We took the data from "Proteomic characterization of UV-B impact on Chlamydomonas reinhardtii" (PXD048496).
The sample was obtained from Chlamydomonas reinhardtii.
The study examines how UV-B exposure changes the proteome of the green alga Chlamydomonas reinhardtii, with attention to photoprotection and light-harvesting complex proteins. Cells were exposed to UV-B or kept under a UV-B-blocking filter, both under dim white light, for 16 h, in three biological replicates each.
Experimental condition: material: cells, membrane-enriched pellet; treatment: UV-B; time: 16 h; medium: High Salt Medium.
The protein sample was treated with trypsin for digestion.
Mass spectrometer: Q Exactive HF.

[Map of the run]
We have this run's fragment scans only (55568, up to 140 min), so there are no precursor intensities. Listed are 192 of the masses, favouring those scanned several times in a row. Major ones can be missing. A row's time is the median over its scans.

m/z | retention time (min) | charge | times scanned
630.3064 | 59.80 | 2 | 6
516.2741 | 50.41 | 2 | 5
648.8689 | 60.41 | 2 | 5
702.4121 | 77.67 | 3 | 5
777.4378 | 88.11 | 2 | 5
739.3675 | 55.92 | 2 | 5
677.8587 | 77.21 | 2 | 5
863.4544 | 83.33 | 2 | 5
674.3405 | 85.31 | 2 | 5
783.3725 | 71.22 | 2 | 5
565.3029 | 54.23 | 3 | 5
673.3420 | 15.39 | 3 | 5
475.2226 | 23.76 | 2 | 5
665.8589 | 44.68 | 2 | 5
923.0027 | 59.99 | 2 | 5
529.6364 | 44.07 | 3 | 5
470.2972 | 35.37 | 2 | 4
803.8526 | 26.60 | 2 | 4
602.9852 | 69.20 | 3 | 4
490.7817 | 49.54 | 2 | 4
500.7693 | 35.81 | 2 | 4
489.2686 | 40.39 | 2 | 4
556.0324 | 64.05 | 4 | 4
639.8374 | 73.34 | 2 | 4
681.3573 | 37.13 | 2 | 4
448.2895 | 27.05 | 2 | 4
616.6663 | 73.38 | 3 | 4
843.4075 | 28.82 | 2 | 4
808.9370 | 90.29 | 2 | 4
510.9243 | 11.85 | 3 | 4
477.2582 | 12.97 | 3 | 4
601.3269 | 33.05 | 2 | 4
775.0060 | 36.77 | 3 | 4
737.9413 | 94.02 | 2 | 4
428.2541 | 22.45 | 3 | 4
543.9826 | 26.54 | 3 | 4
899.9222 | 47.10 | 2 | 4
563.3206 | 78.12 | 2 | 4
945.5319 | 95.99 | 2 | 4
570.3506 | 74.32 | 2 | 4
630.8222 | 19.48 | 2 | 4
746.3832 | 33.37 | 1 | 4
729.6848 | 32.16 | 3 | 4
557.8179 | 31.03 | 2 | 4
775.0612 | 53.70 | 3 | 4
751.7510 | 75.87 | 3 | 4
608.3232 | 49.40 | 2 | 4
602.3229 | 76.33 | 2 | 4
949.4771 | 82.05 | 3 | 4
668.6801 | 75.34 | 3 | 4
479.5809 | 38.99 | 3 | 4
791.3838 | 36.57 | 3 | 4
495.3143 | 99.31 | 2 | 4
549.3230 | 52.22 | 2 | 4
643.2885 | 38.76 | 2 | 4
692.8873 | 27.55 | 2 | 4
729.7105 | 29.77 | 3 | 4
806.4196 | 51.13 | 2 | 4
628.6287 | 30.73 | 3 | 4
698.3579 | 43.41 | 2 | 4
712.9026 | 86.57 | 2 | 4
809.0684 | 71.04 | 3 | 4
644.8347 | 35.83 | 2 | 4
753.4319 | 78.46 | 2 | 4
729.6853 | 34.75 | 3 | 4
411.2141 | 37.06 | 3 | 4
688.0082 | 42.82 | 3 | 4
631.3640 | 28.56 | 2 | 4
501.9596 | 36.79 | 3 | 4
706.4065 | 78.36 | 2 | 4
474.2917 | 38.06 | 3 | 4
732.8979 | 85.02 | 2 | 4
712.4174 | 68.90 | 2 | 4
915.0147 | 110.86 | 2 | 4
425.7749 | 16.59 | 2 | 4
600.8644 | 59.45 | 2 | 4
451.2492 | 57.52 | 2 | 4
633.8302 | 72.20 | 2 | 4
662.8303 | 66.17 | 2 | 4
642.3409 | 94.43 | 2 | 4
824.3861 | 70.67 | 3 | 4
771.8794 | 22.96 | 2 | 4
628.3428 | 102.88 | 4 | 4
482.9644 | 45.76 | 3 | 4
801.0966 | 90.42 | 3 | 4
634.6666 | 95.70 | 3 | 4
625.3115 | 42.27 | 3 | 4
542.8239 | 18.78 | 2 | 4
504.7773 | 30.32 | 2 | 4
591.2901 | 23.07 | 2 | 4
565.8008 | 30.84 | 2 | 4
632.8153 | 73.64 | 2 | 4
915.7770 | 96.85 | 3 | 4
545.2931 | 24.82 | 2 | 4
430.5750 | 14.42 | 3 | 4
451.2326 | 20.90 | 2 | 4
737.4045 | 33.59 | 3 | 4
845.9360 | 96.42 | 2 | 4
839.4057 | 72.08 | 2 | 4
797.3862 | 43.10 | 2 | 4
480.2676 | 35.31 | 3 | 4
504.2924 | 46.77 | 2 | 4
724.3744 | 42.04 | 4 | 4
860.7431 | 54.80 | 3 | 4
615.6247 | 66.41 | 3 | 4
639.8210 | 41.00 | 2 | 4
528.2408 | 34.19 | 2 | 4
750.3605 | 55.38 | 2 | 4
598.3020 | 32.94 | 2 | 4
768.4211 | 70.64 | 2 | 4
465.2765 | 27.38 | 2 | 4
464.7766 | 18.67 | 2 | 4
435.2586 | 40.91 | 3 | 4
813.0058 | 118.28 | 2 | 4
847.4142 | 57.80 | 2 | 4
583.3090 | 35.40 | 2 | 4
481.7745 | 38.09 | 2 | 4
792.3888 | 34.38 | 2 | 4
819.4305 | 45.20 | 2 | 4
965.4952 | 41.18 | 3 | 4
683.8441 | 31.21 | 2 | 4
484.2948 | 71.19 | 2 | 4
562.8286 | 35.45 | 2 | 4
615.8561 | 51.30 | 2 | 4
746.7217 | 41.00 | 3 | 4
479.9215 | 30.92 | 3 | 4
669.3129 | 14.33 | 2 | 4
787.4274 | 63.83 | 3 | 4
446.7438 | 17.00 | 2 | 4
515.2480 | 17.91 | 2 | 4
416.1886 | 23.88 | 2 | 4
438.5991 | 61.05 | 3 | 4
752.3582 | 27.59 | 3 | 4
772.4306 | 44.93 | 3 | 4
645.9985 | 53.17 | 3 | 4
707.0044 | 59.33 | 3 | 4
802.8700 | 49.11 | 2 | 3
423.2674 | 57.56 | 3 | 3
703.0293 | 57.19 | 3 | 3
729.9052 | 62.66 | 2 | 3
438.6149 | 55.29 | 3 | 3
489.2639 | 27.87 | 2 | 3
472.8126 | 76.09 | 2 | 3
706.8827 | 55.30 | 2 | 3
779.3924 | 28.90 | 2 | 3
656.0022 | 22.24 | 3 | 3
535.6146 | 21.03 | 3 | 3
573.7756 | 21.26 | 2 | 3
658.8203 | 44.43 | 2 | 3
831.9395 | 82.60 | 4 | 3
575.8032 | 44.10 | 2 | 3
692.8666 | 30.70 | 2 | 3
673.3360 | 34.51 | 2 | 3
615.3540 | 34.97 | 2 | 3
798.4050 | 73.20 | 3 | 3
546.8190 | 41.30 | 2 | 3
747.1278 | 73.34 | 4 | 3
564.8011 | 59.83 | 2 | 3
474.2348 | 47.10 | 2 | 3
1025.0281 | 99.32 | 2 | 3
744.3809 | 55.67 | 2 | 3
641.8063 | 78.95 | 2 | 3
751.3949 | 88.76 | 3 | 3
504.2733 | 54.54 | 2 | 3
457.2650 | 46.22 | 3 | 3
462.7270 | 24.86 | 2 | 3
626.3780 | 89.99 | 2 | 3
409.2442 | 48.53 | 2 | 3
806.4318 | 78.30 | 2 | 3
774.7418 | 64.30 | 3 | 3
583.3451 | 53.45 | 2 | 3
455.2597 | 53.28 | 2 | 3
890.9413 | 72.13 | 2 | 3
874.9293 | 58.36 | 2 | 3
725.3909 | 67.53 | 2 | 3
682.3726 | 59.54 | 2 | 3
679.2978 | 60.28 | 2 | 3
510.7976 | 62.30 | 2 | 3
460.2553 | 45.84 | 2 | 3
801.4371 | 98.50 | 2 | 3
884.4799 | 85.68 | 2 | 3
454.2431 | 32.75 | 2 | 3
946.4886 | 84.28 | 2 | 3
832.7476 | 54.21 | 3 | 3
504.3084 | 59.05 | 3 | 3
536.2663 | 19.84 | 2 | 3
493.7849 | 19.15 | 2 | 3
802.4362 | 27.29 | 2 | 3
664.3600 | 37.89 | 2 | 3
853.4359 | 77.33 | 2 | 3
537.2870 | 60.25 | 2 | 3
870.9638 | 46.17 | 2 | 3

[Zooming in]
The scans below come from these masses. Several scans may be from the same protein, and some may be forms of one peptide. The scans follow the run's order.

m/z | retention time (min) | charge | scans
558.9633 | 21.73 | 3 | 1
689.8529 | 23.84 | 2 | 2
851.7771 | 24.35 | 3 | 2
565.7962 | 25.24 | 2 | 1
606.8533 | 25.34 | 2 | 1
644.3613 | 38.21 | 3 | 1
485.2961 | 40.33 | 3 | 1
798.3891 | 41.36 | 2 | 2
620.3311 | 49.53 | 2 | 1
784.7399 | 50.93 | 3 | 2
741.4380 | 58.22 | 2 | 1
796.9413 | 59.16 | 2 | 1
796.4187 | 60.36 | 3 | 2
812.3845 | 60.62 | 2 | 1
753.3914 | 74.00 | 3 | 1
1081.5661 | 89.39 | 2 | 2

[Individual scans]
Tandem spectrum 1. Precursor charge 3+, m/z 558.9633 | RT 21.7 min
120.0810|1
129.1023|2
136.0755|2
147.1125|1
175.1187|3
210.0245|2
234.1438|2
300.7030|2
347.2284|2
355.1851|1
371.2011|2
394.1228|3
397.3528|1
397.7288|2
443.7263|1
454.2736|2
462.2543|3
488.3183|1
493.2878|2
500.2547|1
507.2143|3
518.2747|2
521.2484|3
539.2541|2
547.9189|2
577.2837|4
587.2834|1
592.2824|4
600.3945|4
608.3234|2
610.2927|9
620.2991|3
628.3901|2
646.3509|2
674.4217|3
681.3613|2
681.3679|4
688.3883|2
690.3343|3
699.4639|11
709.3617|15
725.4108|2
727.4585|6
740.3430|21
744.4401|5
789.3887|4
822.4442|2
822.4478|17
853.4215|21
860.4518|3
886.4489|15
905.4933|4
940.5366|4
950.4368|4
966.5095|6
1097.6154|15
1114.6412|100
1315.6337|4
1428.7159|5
Fragment assignments:
m/z 147.1125: y1
m/z 234.1438: y2
m/z 347.2284: y3
m/z 462.2543: y4
m/z 577.2837: y5
m/z 740.3430: y6
m/z 853.4215: y7
m/z 966.5095: y8
m/z 539.2541: b5
m/z 610.2927: b6
m/z 709.3617: b7
m/z 355.1851: b7++
m/z 822.4478: b8
m/z 129.1023: y1-H2O
m/z 521.2484: b5-H2O
m/z 592.2824: b6-H2O
m/z 681.3679: a7
m/z 394.1228: internal-YDD
m/z 136.0755: Imm-Y
Peptide: DTGKHAVIIYDDLSK
Conf.: 0.99
Protein: ATP synthase subunit alpha (atpA, Q96550)

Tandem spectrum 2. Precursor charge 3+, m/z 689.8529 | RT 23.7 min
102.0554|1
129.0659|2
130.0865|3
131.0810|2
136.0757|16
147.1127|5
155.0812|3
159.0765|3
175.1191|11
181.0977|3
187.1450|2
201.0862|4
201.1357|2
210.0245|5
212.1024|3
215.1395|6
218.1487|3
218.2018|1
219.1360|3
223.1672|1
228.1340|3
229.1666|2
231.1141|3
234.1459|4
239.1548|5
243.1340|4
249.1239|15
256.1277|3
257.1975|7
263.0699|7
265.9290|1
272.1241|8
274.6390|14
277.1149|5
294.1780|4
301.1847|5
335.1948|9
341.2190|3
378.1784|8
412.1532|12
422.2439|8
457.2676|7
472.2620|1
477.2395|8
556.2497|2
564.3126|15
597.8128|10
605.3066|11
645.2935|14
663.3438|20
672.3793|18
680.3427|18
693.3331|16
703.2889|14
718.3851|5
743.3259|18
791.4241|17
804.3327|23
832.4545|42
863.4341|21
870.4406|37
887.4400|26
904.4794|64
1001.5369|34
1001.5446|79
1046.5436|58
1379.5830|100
Fragment assignments: none
Peptide: unassigned

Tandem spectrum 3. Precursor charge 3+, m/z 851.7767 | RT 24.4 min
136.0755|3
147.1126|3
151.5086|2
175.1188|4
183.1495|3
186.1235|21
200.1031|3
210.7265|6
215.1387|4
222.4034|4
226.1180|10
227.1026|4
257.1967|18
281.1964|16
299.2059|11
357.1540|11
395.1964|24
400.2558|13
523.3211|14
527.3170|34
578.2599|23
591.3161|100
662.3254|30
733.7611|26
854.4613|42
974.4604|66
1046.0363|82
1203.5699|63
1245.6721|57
Fragment assignments:
m/z 147.1126: y1
m/z 395.1964: y3
m/z 591.3161: y5
m/z 186.1235: b2
m/z 299.2059: b3
m/z 400.2558: b4
m/z 527.3170: y5-CH4SO
m/z 281.1964: b3-H2O
m/z 662.3254: internal-PEINAH
Peptide: GKITPEINAHLAQQM[+15.9949]SNLPVM[+15.9949]TK
Conf.: 0.90
Protein: ATP synthase subunit alpha (atpA, Q96550)

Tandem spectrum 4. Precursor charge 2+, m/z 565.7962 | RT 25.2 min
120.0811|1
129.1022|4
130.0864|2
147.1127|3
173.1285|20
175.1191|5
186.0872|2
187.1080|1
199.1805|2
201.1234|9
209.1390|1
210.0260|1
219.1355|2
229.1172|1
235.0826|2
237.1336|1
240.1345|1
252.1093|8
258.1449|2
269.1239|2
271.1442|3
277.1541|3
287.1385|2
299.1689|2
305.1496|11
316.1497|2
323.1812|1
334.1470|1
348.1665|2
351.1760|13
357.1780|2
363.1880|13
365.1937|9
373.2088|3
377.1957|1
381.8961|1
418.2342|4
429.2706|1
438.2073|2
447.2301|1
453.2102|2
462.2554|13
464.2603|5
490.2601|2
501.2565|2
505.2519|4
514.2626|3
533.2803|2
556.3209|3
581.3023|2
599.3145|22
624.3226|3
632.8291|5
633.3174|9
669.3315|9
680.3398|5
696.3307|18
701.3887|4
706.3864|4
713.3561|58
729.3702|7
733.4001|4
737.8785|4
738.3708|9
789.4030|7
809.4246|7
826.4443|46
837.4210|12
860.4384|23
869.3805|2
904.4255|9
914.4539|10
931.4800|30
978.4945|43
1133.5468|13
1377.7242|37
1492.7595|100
Fragment assignments:
m/z 147.1127: y1
m/z 363.1880: y3
m/z 462.2554: y4
m/z 599.3145: y5
m/z 713.3561: y6
m/z 357.1780: y6++
m/z 826.4443: y7
m/z 305.1496: b2
m/z 418.2342: b3
m/z 669.3315: b5
m/z 129.1022: y1-H2O
m/z 130.0864: y1-NH3
m/z 258.1449: y2-H2O
m/z 581.3023: y5-H2O
m/z 696.3307: y6-NH3
m/z 809.4246: y7-NH3
m/z 287.1385: b2-H2O
m/z 514.2626: b4-H2O
m/z 837.4210: b7-H2O
m/z 277.1541: a2
m/z 316.1497: internal-VSE
m/z 351.1760: internal-NHV
m/z 365.1937: internal-INH
m/z 438.2073: internal-NHVS
m/z 453.2102: internal-HVSE
m/z 464.2603: internal-INHV
Peptide: [+27.9949]-YLINHVSEK
Conf.: 0.85
Protein: ATP synthase subunit alpha (atpA, Q96550)

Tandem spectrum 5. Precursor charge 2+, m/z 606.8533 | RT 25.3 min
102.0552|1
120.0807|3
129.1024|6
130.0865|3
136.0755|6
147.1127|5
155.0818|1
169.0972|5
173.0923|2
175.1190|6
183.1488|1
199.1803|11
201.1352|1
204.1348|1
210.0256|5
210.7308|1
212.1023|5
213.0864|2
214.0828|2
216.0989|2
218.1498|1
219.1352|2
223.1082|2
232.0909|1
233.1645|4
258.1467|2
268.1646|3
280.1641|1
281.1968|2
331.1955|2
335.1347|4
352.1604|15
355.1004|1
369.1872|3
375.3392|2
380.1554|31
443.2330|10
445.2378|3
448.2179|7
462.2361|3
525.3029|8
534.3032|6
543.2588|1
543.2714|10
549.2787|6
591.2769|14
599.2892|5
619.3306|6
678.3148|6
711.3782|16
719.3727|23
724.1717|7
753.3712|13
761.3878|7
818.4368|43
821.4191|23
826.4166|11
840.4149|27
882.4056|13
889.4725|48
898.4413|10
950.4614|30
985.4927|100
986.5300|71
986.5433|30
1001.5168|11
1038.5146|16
Fragment assignments:
m/z 147.1127: y1
m/z 462.2361: y3
m/z 591.2769: y4
m/z 719.3727: y5
m/z 818.4368: y6
m/z 889.4725: y7
m/z 445.2378: y7++
m/z 986.5300: y8
m/z 129.1024: y1-H2O
m/z 130.0865: y1-NH3
m/z 258.1467: y2-H2O
m/z 199.1803: a2
m/z 268.1646: internal-PAV
m/z 525.3029: internal-PAVKE
m/z 711.3782: internal-PAVKEW
m/z 102.0552: Imm-E
Peptide: LIPAVKEWEK
Conf.: 0.99
Protein: ATP synthase subunit alpha (atpA, Q96550)

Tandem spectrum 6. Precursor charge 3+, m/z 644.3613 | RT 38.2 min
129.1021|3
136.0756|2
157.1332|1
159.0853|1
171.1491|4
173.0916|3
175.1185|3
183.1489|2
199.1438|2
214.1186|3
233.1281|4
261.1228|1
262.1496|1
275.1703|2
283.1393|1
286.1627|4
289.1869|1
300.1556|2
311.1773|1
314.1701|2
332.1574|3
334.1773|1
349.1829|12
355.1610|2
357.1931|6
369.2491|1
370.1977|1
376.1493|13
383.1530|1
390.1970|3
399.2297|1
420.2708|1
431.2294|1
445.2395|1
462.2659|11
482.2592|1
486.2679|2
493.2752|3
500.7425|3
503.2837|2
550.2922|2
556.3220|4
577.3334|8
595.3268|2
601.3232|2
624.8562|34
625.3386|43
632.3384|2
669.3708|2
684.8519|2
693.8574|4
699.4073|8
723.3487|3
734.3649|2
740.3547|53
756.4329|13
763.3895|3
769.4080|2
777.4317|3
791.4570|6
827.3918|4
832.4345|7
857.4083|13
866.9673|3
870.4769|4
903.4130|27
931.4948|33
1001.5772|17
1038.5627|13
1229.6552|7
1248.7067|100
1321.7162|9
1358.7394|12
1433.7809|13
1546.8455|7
Fragment assignments:
m/z 175.1185: y1
m/z 699.4073: y6
m/z 756.4329: y7
m/z 1038.5627: y10
m/z 1248.7067: y12
m/z 624.8562: y12++
m/z 1433.7809: y14
m/z 1546.8455: y15
m/z 866.9673: y17++
m/z 199.1438: b2
m/z 314.1701: b3
m/z 1358.7394: y13-H2O
m/z 763.3895: b8-NH3
m/z 870.4769: b18-NH3++
m/z 171.1491: a2
m/z 214.1186: internal-NV
m/z 283.1393: internal-GQP
m/z 300.1556: internal-DAL
m/z 493.2752: internal-PID[-18.0106]GK
m/z 550.2922: internal-PID[-18.0106]GKG
Peptide: VVDALGQPID[-18.0106]GKGPLTNVR
Conf.: 0.80
Protein: ATP synthase subunit alpha (atpA, Q96550), if the peptide is right

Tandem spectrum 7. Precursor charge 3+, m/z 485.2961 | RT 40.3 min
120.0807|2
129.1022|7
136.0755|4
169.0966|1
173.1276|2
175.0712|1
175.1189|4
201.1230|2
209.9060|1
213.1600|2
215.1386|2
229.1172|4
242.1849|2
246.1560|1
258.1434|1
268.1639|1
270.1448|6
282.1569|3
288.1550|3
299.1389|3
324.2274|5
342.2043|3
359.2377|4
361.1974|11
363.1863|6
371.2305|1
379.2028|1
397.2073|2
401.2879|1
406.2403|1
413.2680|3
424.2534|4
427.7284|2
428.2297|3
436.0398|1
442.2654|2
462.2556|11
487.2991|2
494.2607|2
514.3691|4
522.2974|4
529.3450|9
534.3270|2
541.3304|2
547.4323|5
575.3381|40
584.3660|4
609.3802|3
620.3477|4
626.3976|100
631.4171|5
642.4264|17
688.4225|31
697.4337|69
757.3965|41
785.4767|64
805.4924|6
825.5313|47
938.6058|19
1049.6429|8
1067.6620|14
Fragment assignments:
m/z 175.1189: y1
m/z 246.1560: y2
m/z 359.2377: y3
m/z 529.3450: y5
m/z 626.3976: y6
m/z 697.4337: y7
m/z 825.5313: y8
m/z 413.2680: y8++
m/z 938.6058: y9
m/z 1067.6620: y10
m/z 534.3270: y10++
m/z 175.0712: b2
m/z 288.1550: b3
m/z 1049.6429: y10-H2O
m/z 270.1448: b3-H2O
m/z 169.0966: internal-AP
m/z 173.1276: internal-SL-CO
m/z 201.1230: internal-SL
m/z 213.1600: internal-LV
m/z 229.1172: internal-VE
m/z 242.1849: internal-IK
m/z 268.1639: internal-PGI
m/z 342.2043: internal-LVE
m/z 371.2305: internal-EIK
m/z 442.2654: internal-EIKA
Peptide: SSLVEIKAPGIIAR
Conf.: 0.99
Protein: ATP synthase subunit alpha (atpA, Q96550)

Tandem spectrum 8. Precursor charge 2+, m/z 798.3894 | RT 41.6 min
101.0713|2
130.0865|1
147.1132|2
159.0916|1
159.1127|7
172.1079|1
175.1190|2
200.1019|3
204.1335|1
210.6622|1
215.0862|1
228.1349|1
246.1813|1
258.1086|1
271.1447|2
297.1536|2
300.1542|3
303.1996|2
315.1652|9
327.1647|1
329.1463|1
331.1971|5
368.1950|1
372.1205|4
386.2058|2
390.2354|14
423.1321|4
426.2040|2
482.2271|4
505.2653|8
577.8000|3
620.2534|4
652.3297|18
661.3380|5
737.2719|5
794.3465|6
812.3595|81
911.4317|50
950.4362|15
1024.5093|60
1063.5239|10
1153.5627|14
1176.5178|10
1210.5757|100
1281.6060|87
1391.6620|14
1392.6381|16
Fragment assignments:
m/z 147.1132: y1
m/z 246.1813: y2
m/z 303.1996: y3
m/z 390.2354: y4
m/z 505.2653: y5
m/z 652.3297: y6
m/z 812.3595: y7
m/z 911.4317: y8
m/z 1024.5093: y9
m/z 1153.5627: y10
m/z 1210.5757: y11
m/z 1281.6060: y12
m/z 315.1652: b3
m/z 386.2058: b4
m/z 130.0865: y1-NH3
m/z 794.3465: y7-H2O
m/z 1391.6620: y13-H2O
m/z 1392.6381: y13-NH3
m/z 297.1536: b3-H2O
m/z 368.1950: b4-H2O
m/z 426.2040: b5-NH3
m/z 159.1127: a2
m/z 172.1079: internal-QA-CO
m/z 200.1019: internal-QA
m/z 228.1349: internal-VQ
m/z 258.1086: internal-AGE
m/z 300.1542: internal-GEL
m/z 423.1321: internal-C[+57.0215]FD
m/z 101.0713: Imm-Q
Peptide: SVQAGELVC[+57.0215]FDSGVK
Conf.: 0.99
Protein: ATP synthase subunit alpha (atpA, Q96550)

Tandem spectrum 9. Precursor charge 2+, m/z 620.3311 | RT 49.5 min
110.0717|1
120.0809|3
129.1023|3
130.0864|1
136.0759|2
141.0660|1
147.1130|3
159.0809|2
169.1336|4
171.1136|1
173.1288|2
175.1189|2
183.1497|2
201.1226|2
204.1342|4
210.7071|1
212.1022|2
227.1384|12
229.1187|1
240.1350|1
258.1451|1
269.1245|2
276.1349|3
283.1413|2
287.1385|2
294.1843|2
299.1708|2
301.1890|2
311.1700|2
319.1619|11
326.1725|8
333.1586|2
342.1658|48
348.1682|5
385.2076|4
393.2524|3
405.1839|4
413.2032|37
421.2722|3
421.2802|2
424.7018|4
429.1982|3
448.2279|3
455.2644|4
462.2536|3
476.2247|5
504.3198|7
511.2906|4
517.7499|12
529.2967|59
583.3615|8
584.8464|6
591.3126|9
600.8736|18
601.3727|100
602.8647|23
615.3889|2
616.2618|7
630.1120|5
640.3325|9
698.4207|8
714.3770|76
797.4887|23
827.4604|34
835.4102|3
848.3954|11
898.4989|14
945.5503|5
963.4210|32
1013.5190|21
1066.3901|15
Fragment assignments:
m/z 147.1130: y1
m/z 204.1342: y2
m/z 319.1619: y3
m/z 529.2967: y5
m/z 714.3770: y7
m/z 827.4604: y8
m/z 898.4989: y9
m/z 1013.5190: y10
m/z 227.1384: b2
m/z 342.1658: b3
m/z 413.2032: b4
m/z 129.1023: y1-H2O
m/z 130.0864: y1-NH3
m/z 511.2906: y5-H2O
m/z 640.3325: y6-NH3
m/z 385.2076: a4
m/z 171.1136: internal-LG
m/z 201.1226: internal-ID-CO
m/z 229.1187: internal-ID
m/z 283.1413: internal-GQP
m/z 299.1708: internal-LGQ
m/z 326.1725: internal-PID
Peptide: [+27.9949]-VVDALGQPIDGK
Conf.: 0.90
Protein: ATP synthase subunit alpha (atpA, Q96550)

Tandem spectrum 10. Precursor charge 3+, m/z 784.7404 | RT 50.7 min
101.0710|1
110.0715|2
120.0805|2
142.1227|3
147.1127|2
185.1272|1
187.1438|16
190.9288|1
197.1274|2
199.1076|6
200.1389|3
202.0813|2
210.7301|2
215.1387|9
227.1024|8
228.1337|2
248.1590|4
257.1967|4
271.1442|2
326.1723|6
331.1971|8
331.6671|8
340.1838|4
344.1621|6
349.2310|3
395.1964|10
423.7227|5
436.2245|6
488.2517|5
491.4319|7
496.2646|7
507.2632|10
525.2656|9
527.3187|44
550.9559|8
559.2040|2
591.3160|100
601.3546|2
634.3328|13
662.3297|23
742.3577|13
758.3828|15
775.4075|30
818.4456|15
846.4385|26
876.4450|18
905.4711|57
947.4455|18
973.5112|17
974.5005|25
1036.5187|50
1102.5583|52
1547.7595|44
Relative to scan 3, the neutral mass is about 201.11 Da lighter. Recurring here: that scan's y1, y3 and y5.
Fragment assignments:
m/z 147.1127: y1
m/z 248.1590: y2
m/z 395.1964: y3
m/z 591.3160: y5
m/z 818.4456: y7
m/z 905.4711: y8
m/z 1036.5187: y9
m/z 215.1387: b2
m/z 876.4450: b8
m/z 331.1971: y3-CH4SO
m/z 527.3187: y5-CH4SO
m/z 197.1274: b2-H2O
m/z 187.1438: a2
m/z 340.1838: internal-PEI
m/z 344.1621: internal-PVM[+15.9949]
m/z 525.2656: internal-PEINA
m/z 101.0710: Imm-Q
m/z 110.0715: Imm-H
Peptide: ITPEINAHLAQQMSNLPVM[+15.9949]TK
Conf.: 0.90
Protein: ATP synthase subunit alpha (atpA, Q96550)

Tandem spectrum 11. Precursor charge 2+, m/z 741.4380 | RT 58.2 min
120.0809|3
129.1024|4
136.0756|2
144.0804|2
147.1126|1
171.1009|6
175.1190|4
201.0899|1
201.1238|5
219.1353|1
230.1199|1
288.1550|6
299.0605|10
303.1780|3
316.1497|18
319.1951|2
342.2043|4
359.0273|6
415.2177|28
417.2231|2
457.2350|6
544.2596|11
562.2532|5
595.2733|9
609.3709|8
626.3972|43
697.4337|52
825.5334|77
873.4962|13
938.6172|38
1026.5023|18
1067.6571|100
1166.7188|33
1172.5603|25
Compared with scan 7, this peptide measures about 27.99 Da heavier. Shared peaks include scan 7's y1, y6, y7, y8, y9 and y10. Shifted by that mass: that scan's b3 to 316.1497.
Fragment assignments:
m/z 175.1190: y1
m/z 626.3972: y6
m/z 697.4337: y7
m/z 825.5334: y8
m/z 938.6172: y9
m/z 1067.6571: y10
m/z 1166.7188: y11
m/z 316.1497: b3
m/z 415.2177: b4
m/z 544.2596: b5
m/z 609.3709: y6-NH3
m/z 288.1550: a3
m/z 201.1238: internal-SL
m/z 342.2043: internal-LVE
Peptide: [+27.9949]-SSLVEIKAPGIIAR
Conf.: 0.85
Protein: ATP synthase subunit alpha (atpA, Q96550)

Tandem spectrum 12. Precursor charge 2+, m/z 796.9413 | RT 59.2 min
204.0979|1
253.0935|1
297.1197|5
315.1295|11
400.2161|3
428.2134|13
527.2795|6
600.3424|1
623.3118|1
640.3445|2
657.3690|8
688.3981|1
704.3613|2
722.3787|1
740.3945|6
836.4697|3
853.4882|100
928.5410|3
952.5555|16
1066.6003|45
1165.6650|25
Fragment assignments:
m/z 600.3424: y6
m/z 657.3690: y7
m/z 853.4882: y9
m/z 952.5555: y10
m/z 1066.6003: y11
m/z 1165.6650: y12
m/z 315.1295: b3
m/z 428.2134: b4
m/z 527.2795: b5
m/z 740.3945: b7
m/z 640.3445: y7-NH3
m/z 836.4697: y9-NH3
m/z 297.1197: b3-H2O
m/z 623.3118: b6-H2O
m/z 722.3787: b7-H2O
m/z 400.2161: a4
Peptide: [+27.9949]-TGQIVNVPVGPGTLGR
Conf.: 0.30
Protein: ATP synthase subunit alpha (atpA, Q96550), if the peptide is right

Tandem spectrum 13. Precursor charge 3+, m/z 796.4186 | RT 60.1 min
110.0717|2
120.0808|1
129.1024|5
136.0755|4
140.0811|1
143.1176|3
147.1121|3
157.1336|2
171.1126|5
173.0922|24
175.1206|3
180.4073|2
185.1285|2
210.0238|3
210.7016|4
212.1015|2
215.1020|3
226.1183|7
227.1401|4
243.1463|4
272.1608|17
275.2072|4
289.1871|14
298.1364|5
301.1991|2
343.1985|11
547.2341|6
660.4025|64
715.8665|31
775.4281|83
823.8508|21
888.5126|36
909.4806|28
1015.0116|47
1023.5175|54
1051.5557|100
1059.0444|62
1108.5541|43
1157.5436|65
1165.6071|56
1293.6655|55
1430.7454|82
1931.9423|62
Fragment assignments:
m/z 147.1121: y1
m/z 275.2072: y2
m/z 660.4025: y6
m/z 775.4281: y7
m/z 888.5126: y8
m/z 1165.6071: y10
m/z 1293.6655: y11
m/z 1430.7454: y12
m/z 715.8665: y12++
m/z 1931.9423: y16
m/z 173.0922: b2
m/z 272.1608: b3
m/z 343.1985: b4
m/z 129.1024: y1-H2O
m/z 143.1176: internal-AV-CO
m/z 157.1336: internal-AL-CO
m/z 171.1126: internal-AV
m/z 185.1285: internal-AL
m/z 243.1463: internal-NK
m/z 110.0717: Imm-H
m/z 136.0755: Imm-Y
Peptide: TAVALDC[+57.0215]ILHQNYLN[+0.9840]GLTNKK
Conf.: 0.98
Protein: ATP synthase subunit alpha (atpA, Q96550)

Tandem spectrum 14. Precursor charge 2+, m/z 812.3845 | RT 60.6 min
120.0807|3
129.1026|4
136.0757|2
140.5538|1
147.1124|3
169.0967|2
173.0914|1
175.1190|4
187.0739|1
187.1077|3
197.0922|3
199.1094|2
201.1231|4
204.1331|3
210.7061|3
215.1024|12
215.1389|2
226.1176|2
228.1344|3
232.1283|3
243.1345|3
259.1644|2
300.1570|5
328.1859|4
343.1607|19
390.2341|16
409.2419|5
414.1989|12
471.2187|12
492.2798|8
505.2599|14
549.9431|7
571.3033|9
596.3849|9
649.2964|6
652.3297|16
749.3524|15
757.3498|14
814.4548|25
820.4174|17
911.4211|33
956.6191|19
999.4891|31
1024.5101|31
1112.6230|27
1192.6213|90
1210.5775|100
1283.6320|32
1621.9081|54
Compared with scan 8, the neutral mass is about 27.99 Da heavier. The peaks in common include that scan's y1, y4, y5, y6, y8, y9 and y11. Moved by the same mass: that scan's b3 to 343.1607, b4 to 414.1989.
Fragment assignments:
m/z 147.1124: y1
m/z 390.2341: y4
m/z 505.2599: y5
m/z 652.3297: y6
m/z 911.4211: y8
m/z 1024.5101: y9
m/z 1210.5775: y11
m/z 215.1024: b2
m/z 343.1607: b3
m/z 414.1989: b4
m/z 471.2187: b5
m/z 129.1026: y1-H2O
m/z 197.0922: b2-H2O
m/z 187.1077: a2
m/z 300.1570: internal-GEL
m/z 120.0807: Imm-F
Peptide: [+27.9949]-SVQAGELVC[+57.0215]FDSGVK
Conf.: 0.90
Protein: ATP synthase subunit alpha (atpA, Q96550)

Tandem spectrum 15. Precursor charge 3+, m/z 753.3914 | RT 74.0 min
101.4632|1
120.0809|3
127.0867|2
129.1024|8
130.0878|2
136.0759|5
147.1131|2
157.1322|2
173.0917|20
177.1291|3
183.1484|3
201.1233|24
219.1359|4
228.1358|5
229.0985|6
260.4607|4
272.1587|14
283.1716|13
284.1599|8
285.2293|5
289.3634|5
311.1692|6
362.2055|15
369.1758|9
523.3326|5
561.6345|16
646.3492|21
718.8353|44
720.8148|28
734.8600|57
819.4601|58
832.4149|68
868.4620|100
Compared with scan 13, the neutral mass is about 129.08 Da lighter. Shared peaks include scan 13's b2, b3 and y1. Moved by the same mass: scan 13's y7 to 646.3492 (y6 here).
Fragment assignments:
m/z 147.1131: y1
m/z 362.2055: y3
m/z 646.3492: y6
m/z 173.0917: b2
m/z 272.1587: b3
m/z 129.1024: y1-H2O
m/z 130.0878: y1-NH3
m/z 136.0759: Imm-Y
Peptide: TAVALDC[+57.0215]ILHQNYLNGLTNK
Conf.: 0.90
Protein: ATP synthase subunit alpha (atpA, Q96550)

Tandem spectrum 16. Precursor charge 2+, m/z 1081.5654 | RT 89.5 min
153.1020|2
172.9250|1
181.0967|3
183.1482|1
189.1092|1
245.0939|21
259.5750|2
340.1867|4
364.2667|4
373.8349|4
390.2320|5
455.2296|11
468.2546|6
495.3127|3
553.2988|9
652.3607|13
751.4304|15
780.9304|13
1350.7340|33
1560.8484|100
Fragment assignments:
m/z 390.2320: y4
m/z 553.2988: y5
m/z 652.3607: y6
m/z 751.4304: y7
m/z 1350.7340: y12
m/z 1560.8484: y14
m/z 780.9304: y14++
m/z 455.2296: b4
m/z 245.0939: internal-PM[+15.9949]
m/z 340.1867: internal-PIE
Peptide: [-17.0265]-QFVPM[+15.9949]PIEQQTIVVYAATK
Conf.: 0.90
Protein: ATP synthase subunit alpha (atpA, Q96550)

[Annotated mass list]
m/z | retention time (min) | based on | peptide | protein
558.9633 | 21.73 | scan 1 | DTGKHAVIIYDDLSK | atpA
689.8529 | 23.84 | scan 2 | not assigned | -
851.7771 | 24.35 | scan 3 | GKITPEINAHLAQQM[+15.9949]SNLPVM[+15.9949]TK | atpA
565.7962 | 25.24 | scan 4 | [+27.9949]-YLINHVSEK | atpA
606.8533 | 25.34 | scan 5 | LIPAVKEWEK | atpA
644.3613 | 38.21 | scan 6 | VVDALGQPID[-18.0106]GKGPLTNVR (uncertain) | atpA, if the peptide is right
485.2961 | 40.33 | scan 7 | SSLVEIKAPGIIAR | atpA
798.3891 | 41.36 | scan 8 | SVQAGELVC[+57.0215]FDSGVK | atpA
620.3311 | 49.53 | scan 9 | [+27.9949]-VVDALGQPIDGK | atpA
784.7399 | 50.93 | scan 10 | ITPEINAHLAQQMSNLPVM[+15.9949]TK | atpA
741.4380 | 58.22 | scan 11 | [+27.9949]-SSLVEIKAPGIIAR | atpA
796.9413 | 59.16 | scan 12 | [+27.9949]-TGQIVNVPVGPGTLGR (only a guess) | atpA, if the peptide is right
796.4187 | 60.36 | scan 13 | TAVALDC[+57.0215]ILHQNYLN[+0.9840]GLTNKK | atpA
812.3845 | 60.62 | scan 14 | [+27.9949]-SVQAGELVC[+57.0215]FDSGVK | atpA
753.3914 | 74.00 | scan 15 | TAVALDC[+57.0215]ILHQNYLNGLTNK | atpA
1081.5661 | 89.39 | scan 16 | [-17.0265]-QFVPM[+15.9949]PIEQQTIVVYAATK | atpA

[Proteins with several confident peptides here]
- Scans 1, 3, 4, 5, 7, 8, 9, 10, 11, 13, 14, 15 and 16: 11 peptides of ATP synthase subunit alpha (atpA, Q96550). These scans cover residues 64-82, 109-123, 170-181, 189-202, 239-259, 322-336, 495-513 and 547-569 of its 569 residues. Scans 6 and 12 may belong here too.